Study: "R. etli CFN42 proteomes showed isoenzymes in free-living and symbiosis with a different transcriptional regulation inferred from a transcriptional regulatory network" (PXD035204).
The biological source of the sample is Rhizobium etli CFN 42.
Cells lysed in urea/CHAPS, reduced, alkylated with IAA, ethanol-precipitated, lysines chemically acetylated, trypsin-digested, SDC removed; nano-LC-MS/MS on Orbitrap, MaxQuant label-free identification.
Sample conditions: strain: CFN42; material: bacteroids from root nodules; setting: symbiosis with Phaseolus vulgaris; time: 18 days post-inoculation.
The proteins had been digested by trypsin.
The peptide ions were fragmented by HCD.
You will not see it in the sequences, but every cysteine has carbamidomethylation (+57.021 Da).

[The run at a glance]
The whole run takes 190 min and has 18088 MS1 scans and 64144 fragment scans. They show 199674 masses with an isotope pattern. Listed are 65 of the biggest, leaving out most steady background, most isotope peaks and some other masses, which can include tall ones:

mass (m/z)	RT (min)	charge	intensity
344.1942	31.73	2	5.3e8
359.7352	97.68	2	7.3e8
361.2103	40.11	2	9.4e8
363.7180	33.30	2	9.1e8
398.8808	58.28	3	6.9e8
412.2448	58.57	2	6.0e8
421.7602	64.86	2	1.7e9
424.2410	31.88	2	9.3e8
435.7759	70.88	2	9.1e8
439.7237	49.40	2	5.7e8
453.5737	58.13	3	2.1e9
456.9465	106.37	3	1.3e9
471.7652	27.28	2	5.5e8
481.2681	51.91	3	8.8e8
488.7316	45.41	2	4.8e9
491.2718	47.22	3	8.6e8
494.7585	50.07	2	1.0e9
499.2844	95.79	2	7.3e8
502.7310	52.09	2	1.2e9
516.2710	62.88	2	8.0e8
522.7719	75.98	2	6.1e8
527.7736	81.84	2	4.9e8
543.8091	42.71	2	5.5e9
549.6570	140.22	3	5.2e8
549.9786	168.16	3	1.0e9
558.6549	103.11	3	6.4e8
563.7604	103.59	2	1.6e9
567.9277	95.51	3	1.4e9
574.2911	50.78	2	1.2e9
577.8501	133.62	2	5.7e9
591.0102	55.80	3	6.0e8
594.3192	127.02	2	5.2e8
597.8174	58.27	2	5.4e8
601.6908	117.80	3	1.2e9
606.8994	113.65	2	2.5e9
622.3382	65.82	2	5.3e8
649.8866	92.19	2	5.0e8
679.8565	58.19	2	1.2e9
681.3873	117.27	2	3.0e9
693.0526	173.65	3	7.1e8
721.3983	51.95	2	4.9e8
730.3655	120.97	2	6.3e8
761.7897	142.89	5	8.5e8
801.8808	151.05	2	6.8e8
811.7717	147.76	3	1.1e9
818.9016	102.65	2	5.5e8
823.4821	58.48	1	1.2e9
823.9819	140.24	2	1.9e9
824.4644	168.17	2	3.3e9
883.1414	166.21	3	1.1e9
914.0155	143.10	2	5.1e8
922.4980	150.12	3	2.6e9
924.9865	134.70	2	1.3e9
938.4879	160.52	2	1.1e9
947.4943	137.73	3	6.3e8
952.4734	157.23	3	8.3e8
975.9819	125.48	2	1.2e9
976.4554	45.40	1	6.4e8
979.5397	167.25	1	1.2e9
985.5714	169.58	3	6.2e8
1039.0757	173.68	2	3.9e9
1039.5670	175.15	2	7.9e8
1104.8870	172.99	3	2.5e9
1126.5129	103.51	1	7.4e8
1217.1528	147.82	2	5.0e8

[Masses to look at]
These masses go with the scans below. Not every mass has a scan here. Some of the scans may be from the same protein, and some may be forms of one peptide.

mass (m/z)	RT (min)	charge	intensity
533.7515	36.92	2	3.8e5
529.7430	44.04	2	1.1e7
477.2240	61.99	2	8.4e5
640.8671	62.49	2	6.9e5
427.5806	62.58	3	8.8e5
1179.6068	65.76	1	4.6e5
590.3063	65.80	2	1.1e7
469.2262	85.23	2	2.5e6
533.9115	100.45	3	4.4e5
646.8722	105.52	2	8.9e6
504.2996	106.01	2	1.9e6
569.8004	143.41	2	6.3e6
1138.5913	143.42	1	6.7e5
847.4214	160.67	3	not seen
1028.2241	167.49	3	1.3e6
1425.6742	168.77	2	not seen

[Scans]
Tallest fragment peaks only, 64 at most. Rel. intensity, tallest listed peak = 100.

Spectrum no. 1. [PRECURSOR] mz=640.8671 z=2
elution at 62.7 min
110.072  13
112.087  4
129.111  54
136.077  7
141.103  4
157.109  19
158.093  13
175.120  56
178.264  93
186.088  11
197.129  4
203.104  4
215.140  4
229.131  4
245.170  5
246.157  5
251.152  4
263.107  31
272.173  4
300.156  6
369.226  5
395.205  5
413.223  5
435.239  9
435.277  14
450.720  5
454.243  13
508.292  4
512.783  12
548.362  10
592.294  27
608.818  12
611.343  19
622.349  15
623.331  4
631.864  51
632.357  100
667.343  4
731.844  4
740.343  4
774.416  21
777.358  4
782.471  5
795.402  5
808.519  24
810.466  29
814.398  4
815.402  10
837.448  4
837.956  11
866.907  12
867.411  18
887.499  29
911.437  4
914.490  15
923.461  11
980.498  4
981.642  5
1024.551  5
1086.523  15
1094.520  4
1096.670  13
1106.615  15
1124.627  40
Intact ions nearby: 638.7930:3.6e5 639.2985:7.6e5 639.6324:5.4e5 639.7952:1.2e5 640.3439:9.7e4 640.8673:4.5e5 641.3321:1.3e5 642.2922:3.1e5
Explained peaks: [(175.120, "y1"), (246.157, "y2"), (914.490, "y9"), (1124.627, "y11"), (810.466, "b8"), (1106.615, "b11"), (157.109, "y1-H2O"), (158.093, "y1-NH3"), (229.131, "y2-NH3"), (454.243, "y4-NH3"), (782.471, "a8"), (631.864, "prec-H2O++"), (632.357, "prec-NH3++"), (112.087, "imm. R-NH3")]
Interpretation: RPLPAGFAPQAR
Confidence: 0.85

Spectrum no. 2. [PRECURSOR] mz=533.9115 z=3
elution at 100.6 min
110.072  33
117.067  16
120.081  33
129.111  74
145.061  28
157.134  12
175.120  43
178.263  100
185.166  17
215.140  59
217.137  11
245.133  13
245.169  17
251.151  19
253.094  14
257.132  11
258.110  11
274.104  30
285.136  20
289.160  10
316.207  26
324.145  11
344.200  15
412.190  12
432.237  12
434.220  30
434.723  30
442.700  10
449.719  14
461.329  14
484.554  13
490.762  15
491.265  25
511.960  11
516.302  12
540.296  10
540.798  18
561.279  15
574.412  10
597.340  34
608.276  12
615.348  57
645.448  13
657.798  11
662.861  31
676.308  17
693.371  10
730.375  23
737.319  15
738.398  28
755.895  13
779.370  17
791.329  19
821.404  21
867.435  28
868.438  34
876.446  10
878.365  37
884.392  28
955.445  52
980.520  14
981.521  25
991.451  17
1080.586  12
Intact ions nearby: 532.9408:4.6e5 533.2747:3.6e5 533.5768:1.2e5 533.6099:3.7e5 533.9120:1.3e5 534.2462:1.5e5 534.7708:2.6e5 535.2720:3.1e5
Explained peaks: [(175.120, "y1"), (432.237, "y3"), (561.279, "y4"), (676.308, "y5"), (791.329, "y6"), (878.365, "y7"), (991.451, "y8"), (657.798, "y10++"), (484.554, "y11+++"), (285.136, "b2"), (608.276, "b4"), (110.072, "imm. H"), (120.081, "imm. F")]
Interpretation: FHWHLSDDEAWR selected as M+1
Confidence: 0.99

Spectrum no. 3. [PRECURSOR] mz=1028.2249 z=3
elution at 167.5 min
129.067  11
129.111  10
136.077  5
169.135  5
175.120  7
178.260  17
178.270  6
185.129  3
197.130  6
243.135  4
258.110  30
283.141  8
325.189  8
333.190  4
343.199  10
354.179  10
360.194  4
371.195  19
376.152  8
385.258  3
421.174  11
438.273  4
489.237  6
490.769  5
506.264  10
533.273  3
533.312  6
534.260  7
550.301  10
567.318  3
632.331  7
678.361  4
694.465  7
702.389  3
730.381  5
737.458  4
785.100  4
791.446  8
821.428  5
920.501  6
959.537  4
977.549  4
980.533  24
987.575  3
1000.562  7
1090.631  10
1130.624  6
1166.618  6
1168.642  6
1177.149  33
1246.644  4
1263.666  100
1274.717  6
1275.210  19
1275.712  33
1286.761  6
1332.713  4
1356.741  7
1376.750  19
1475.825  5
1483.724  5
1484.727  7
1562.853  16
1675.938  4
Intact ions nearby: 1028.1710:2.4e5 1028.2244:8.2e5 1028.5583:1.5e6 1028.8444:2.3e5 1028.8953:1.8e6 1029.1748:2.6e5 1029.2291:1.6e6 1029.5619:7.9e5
Explained peaks: [(175.120, "y1"), (333.190, "y3"), (533.312, "y5"), (980.533, "y9"), (490.769, "y9++"), (1166.618, "y10"), (1263.666, "y11"), (632.331, "y11++"), (1376.750, "y12"), (1475.825, "y13"), (1562.853, "y14"), (1675.938, "y15"), (1000.562, "y18++"), (1177.149, "y22++"), (1275.210, "y24++"), (1356.741, "y25++"), (129.067, "b2"), (258.110, "b3"), (371.195, "b4"), (534.260, "b5"), (730.381, "b7"), (1246.644, "y11-NH3"), (1168.642, "y22-NH3++"), (343.199, "a4"), (506.264, "a5"), (702.389, "a7"), (169.135, "int. PV-CO"), (197.130, "int. PV"), (243.135, "int. EI"), (283.141, "int. PAN"), (325.189, "int. PVQ"), (354.179, "int. PANA"), (360.194, "int. YPV"), (438.273, "int. PVQI"), (550.301, "int. PVPANA"), (136.077, "imm. Y"), (1275.712, "y24++ 13C")]
Interpretation: GAEIYPVPANAPVQISVIPWPNHVTVASR
Confidence: 0.99

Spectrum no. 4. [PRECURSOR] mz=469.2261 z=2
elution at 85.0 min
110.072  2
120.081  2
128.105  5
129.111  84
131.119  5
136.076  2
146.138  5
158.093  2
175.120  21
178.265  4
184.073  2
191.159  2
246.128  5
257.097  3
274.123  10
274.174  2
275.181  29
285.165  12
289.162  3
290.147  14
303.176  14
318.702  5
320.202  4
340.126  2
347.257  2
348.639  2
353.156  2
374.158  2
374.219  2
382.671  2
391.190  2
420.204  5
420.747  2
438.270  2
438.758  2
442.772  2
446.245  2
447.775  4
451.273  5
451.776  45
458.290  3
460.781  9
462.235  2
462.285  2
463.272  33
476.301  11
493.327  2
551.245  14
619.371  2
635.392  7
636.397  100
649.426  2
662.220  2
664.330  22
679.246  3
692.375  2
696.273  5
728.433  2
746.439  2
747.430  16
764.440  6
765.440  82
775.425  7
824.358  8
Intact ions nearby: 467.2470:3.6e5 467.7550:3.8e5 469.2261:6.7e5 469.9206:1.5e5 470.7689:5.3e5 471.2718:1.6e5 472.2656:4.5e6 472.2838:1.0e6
Explained peaks: [(175.120, "y1"), (289.162, "y3"), (420.204, "y4"), (551.245, "y5"), (664.330, "y6"), (824.358, "y7"), (274.123, "b2"), (158.093, "y1-NH3"), (246.128, "a2")]
Interpretation: LCIMMGGR
Confidence: 0.90

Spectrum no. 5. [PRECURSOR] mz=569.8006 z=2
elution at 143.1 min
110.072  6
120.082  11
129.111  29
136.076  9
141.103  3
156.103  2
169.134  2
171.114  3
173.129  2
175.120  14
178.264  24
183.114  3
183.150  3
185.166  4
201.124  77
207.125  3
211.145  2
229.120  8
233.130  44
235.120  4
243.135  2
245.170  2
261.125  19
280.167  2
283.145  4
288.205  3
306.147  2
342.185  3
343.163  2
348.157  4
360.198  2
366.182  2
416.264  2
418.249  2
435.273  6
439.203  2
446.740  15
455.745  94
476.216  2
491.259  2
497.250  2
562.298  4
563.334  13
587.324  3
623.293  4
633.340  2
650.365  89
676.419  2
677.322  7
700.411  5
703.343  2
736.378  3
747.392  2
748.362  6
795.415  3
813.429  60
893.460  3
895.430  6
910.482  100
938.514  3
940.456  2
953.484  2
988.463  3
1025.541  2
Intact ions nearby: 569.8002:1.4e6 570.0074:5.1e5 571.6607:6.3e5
Explained peaks: [(175.120, "y1"), (288.205, "y2"), (435.273, "y3"), (563.334, "y4"), (650.365, "y5"), (813.429, "y6"), (910.482, "y7"), (455.745, "y7++"), (229.120, "b2"), (418.249, "y3-NH3"), (633.340, "y5-NH3"), (795.415, "y6-H2O"), (893.460, "y7-NH3"), (446.740, "y7-H2O++"), (201.124, "a2"), (183.150, "int. IP-CO"), (211.145, "int. IP"), (233.130, "int. PY-CO"), (261.125, "int. PY"), (348.157, "int. PYS"), (476.216, "int. PYSQ"), (120.082, "imm. F"), (136.076, "imm. Y")]
Interpretation: DIPYSQFLR
Confidence: 0.99

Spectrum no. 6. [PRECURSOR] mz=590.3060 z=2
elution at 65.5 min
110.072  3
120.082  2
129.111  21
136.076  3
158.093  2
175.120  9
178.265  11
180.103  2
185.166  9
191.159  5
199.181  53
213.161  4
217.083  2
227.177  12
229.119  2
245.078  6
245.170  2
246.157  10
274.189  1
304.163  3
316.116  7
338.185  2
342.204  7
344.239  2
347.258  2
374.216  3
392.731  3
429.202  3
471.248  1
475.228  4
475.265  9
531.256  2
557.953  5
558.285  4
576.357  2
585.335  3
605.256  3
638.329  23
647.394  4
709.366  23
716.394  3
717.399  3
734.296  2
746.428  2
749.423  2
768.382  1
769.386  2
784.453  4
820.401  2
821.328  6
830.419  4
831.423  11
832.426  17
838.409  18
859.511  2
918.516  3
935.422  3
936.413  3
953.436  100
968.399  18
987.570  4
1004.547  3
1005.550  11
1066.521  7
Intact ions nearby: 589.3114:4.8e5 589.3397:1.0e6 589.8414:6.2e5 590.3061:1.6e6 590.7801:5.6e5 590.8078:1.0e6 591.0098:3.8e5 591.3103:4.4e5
Explained peaks: [(175.120, "y1"), (246.157, "y2"), (374.216, "y3"), (475.265, "y4"), (638.329, "y5"), (709.366, "y6"), (838.409, "y7"), (953.436, "y8"), (1066.521, "y9"), (227.177, "b2"), (342.204, "b3"), (471.248, "b4"), (158.093, "y1-NH3"), (820.401, "y7-H2O"), (935.422, "y8-H2O"), (936.413, "y8-NH3"), (199.181, "a2"), (217.083, "int. DE-CO"), (229.119, "int. ID"), (245.078, "int. DE"), (316.116, "int. DEA"), (429.202, "int. IDEA"), (136.076, "imm. Y")]
Interpretation: LIDEAYTQAR
Confidence: 0.99
Probable co-eluting peptide: VIFSEGEDER, charge 2, m/z 590.78; its peaks: b2 213.161, y2 304.163, y5 605.256, y6 734.296, y7 821.328, y8 968.399

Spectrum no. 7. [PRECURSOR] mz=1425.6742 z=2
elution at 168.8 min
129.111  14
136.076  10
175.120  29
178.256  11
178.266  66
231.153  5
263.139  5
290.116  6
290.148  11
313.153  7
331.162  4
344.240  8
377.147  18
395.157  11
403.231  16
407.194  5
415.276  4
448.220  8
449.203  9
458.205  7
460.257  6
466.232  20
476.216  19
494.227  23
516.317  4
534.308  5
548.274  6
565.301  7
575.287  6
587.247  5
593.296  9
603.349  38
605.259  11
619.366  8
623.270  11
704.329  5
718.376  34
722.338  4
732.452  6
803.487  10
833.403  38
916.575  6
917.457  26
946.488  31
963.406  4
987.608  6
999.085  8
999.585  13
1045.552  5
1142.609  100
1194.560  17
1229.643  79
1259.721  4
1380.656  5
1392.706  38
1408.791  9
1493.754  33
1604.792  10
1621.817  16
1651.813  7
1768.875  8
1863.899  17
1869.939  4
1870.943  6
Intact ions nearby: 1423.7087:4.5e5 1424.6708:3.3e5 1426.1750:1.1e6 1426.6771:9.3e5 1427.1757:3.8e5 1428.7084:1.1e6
Explained peaks: [(175.120, "y1"), (290.148, "y2"), (403.231, "y3"), (516.317, "y4"), (603.349, "y5"), (718.376, "y6"), (833.403, "y7"), (946.488, "y8"), (1045.552, "y9"), (1142.609, "y10"), (1229.643, "y11"), (1392.706, "y12"), (1493.754, "y13"), (1621.817, "y14"), (1768.875, "y15"), (1869.939, "y16"), (331.162, "b4"), (494.227, "b5"), (593.296, "b6"), (722.338, "b7"), (1604.792, "y14-NH3"), (313.153, "b4-H2O"), (476.216, "b5-H2O"), (575.287, "b6-H2O"), (704.329, "b7-H2O"), (963.406, "b10-H2O"), (466.232, "a5"), (565.301, "a6"), (263.139, "int. YV"), (395.157, "int. SGSY"), (407.194, "int. GSYV"), (449.203, "int. TYSP"), (136.076, "imm. Y"), (1870.943, "y16 13C")]
Interpretation: VSGSYVEN(+0.98)GSTFQTYSPVIDDSLLDR
Confidence: 0.90

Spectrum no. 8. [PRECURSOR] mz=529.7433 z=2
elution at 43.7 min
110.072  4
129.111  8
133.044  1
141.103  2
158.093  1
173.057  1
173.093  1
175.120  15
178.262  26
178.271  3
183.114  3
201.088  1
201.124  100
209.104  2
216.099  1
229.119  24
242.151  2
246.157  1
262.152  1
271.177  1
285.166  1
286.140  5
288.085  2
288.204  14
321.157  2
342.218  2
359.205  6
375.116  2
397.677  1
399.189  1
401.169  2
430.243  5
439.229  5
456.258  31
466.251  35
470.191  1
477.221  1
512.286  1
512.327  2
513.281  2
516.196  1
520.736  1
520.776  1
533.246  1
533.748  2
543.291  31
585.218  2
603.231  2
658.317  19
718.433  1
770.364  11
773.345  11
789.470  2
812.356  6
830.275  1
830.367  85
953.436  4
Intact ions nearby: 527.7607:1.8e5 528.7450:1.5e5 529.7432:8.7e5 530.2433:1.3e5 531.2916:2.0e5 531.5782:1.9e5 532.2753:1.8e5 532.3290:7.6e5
Explained peaks: [(175.120, "y1"), (262.152, "y2"), (359.205, "y3"), (456.258, "y4"), (543.291, "y5"), (658.317, "y6"), (773.345, "y7"), (830.367, "y8"), (229.119, "b2"), (286.140, "b3"), (401.169, "b4"), (516.196, "b5"), (603.231, "b6"), (158.093, "y1-NH3"), (439.229, "y4-NH3"), (812.356, "y8-H2O"), (585.218, "b6-H2O"), (201.124, "a2"), (520.736, "prec-H2O++"), (173.057, "int. GD"), (288.085, "int. GDD"), (375.116, "int. GDDS")]
Interpretation: DLGDDSPPSR
Confidence: 0.99

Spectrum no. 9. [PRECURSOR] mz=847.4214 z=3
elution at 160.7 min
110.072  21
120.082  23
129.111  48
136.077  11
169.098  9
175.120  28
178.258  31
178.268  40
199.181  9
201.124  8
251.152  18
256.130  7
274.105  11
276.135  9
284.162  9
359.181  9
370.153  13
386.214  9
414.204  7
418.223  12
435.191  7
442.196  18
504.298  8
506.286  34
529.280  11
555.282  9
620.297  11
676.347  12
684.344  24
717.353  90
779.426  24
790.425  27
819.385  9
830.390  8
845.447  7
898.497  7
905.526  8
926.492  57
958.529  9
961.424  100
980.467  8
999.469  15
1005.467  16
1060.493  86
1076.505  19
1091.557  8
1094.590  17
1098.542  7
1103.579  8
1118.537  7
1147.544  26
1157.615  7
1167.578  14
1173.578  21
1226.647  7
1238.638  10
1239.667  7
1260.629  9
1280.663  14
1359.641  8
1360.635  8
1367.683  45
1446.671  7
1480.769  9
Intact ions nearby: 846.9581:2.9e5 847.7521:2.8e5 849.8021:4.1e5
Explained peaks: [(175.120, "y1"), (418.223, "y3"), (620.297, "y5"), (717.353, "y6"), (359.181, "y6++"), (961.424, "y8"), (1060.493, "y9"), (1173.578, "y10"), (1359.641, "y12"), (1446.671, "y13"), (251.152, "b2"), (504.298, "b5"), (779.426, "b7"), (926.492, "b8"), (1094.590, "b10"), (1238.638, "b12"), (1367.683, "b13"), (684.344, "b13++"), (1480.769, "b14"), (790.425, "b15++"), (898.497, "a8"), (169.098, "int. PA"), (256.130, "int. PAS"), (274.105, "int. SGE"), (276.135, "int. FQ"), (442.196, "int. PASGE"), (529.280, "int. PGVFQ"), (555.282, "int. PASGEI"), (676.347, "int. PGVFQF"), (110.072, "imm. H"), (120.082, "imm. F"), (1360.635, "y12 13C")]
Interpretation: LHPGVFQFPASGEIVDEPAMGWR
Confidence: 0.99

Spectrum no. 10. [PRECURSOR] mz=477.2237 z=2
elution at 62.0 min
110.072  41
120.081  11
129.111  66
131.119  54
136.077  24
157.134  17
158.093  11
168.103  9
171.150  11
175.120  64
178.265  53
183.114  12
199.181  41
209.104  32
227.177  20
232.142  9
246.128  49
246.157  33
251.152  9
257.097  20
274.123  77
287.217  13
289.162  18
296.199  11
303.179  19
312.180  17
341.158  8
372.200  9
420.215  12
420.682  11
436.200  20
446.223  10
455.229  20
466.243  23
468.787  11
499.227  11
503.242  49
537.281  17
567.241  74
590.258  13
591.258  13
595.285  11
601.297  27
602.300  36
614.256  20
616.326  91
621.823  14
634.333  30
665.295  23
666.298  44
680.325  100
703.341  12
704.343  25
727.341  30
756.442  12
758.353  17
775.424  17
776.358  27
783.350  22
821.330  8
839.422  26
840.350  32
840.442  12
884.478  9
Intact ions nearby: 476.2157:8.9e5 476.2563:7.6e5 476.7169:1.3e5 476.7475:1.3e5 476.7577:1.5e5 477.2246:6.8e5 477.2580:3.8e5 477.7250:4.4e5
Relative to scan 4, this peptide measures about 16.00 Da heavier. Shared peaks include scan 4's b2, y1 and y3. Shifted by that mass: scan 4's y4 to 436.200, y5 to 567.241, y6 to 680.325, y7 to 840.350.
Explained peaks: [(175.120, "y1"), (232.142, "y2"), (289.162, "y3"), (436.200, "y4"), (567.241, "y5"), (680.325, "y6"), (840.350, "y7"), (420.682, "y7++"), (274.123, "b2"), (158.093, "y1-NH3"), (372.200, "y4-CH4SO"), (503.242, "y5-CH4SO"), (616.326, "y6-CH4SO"), (776.358, "y7-CH4SO"), (246.128, "a2")]
Interpretation: LCIMM(+15.99)GGR
Confidence: 0.95

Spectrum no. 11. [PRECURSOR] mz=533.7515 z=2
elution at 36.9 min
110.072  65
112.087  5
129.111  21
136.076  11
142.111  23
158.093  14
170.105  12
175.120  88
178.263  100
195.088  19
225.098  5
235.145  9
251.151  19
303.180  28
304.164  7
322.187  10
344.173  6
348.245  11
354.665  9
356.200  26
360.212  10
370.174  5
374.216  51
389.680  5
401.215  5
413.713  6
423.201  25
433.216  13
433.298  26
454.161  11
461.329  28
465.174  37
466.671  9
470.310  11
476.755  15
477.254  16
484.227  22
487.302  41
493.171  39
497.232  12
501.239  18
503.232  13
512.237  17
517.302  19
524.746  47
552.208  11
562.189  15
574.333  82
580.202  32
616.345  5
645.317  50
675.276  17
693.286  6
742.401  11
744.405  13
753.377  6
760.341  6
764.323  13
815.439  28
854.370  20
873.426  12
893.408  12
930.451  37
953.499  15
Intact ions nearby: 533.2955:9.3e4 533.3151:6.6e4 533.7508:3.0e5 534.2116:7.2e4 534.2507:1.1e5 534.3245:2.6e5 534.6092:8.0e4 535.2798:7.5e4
Explained peaks: [(175.120, "y1"), (303.180, "y3"), (374.216, "y4"), (487.302, "y5"), (574.333, "y6"), (356.200, "y7++"), (413.713, "y8++"), (493.171, "b4"), (580.202, "b5"), (693.286, "b6"), (764.323, "b7"), (158.093, "y1-NH3"), (562.189, "b5-H2O"), (675.276, "b6-H2O"), (465.174, "a4"), (552.208, "a5"), (524.746, "prec-H2O++"), (225.098, "int. HS"), (110.072, "imm. H"), (112.087, "imm. R-NH3")]
Interpretation: (-17.03)-QEDHSIAGAR
Confidence: 0.99
Probable co-eluting peptide: HGLDPVCNR, charge 2, m/z 534.26; its peaks: b2 195.088, b4 423.201, y5 645.317, y6 760.341, y7 873.426, y8 930.451

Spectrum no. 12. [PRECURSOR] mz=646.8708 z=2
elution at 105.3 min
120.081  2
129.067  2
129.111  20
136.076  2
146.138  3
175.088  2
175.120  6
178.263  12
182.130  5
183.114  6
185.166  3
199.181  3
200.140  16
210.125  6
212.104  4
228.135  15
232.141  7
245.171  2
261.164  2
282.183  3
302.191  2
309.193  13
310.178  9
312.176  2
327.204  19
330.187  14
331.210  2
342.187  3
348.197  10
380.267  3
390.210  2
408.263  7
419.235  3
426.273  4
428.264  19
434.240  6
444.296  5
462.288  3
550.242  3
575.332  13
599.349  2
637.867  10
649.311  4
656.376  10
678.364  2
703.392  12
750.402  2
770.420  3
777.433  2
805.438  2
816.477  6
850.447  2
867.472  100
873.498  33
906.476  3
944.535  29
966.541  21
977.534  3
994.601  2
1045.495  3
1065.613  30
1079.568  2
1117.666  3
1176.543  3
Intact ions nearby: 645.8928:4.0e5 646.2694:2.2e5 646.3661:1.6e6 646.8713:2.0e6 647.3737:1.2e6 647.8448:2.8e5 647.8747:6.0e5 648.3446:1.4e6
Explained peaks: [(175.120, "y1"), (232.141, "y2"), (331.210, "y3"), (444.296, "y4"), (656.376, "y6"), (770.420, "y7"), (867.472, "y8"), (434.240, "y8++"), (966.541, "y9"), (1065.613, "y10"), (228.135, "b2"), (327.204, "b3"), (426.273, "b4"), (850.447, "y8-NH3"), (210.125, "b2-H2O"), (309.193, "b3-H2O"), (310.178, "b3-NH3"), (408.263, "b4-H2O"), (200.140, "a2"), (637.867, "prec-H2O++"), (212.104, "int. PN")]
Interpretation: QVVVPNPDIVGR
Confidence: 0.99

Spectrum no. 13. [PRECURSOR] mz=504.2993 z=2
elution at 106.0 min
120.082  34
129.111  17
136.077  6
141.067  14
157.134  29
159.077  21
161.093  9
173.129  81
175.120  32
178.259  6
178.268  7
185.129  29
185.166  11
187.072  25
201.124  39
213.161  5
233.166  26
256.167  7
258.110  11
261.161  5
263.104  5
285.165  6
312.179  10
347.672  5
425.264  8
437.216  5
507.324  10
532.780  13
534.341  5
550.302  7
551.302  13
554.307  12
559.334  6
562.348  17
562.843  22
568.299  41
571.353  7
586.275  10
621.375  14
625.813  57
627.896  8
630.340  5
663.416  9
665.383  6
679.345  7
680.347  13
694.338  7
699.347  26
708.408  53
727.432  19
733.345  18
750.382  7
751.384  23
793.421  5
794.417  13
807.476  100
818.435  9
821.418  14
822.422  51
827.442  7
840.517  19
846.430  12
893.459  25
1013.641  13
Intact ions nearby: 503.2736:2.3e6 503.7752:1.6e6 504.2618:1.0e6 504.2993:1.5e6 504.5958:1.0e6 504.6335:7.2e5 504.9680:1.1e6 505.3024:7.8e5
Explained peaks: [(175.120, "y1"), (534.341, "y4"), (621.375, "y5"), (708.408, "y6"), (807.476, "y7"), (201.124, "b2"), (173.129, "a2"), (120.082, "imm. F")]
Interpretation: TVVSSFVLR
Confidence: 0.99
Probable co-eluting peptide: LAAAELFDR, charge 2, m/z 503.27; its peaks: b2 185.129, b3 256.167, y3 437.216, y4 550.302, y5 679.345, y6 750.382, y7 821.418

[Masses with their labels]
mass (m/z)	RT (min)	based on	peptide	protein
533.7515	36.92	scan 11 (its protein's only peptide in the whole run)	(-17.03)-QEDHSIAGAR	glnD (rests on one peptide)
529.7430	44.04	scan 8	DLGDDSPPSR	ftsH
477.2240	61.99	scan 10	LCIMM(+15.99)GGR	ftsH
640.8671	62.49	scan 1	RPLPAGFAPQAR	beta-N-acetylhexosaminidase (Q2K130)
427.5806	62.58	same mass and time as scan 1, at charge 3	RPLPAGFAPQAR	beta-N-acetylhexosaminidase (Q2K130)
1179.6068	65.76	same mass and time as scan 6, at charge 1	LIDEAYTQAR	ftsH
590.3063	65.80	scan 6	LIDEAYTQAR	ftsH
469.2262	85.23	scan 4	LCIMMGGR	ftsH
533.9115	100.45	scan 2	FHWHLSDDEAWR selected as M+1	beta-N-acetylhexosaminidase (Q2K130)
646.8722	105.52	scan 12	QVVVPNPDIVGR	ftsH
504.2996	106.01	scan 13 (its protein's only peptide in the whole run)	TVVSSFVLR	Probable transcriptional regulator protein, AsnC family (Q2K9E8) (rests on one peptide)
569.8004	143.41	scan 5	DIPYSQFLR	ftsH
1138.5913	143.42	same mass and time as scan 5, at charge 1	DIPYSQFLR	ftsH
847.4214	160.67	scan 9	LHPGVFQFPASGEIVDEPAMGWR	beta-N-acetylhexosaminidase (Q2K130)
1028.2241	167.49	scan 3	GAEIYPVPANAPVQISVIPWPNHVTVASR	beta-N-acetylhexosaminidase (Q2K130)
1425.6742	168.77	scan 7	VSGSYVEN(+0.98)GSTFQTYSPVIDDSLLDR	ftsH

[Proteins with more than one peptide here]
- Scans 1, 2, 3 and 9: 4 peptides of beta-N-acetylhexosaminidase (RHE_PE00391, Q2K130). These scans cover residues 19-59, 142-164 and 195-206 of its 556 residues.
- Scans 4, 5, 6, 7, 8, 10 and 12: 6 peptides of ATP-dependent zinc metalloprotease FtsH (ftsH, Q2K4M2). These scans cover residues 36-44, 61-86, 322-333, 472-479, 558-567 and 607-616 of its 643 residues.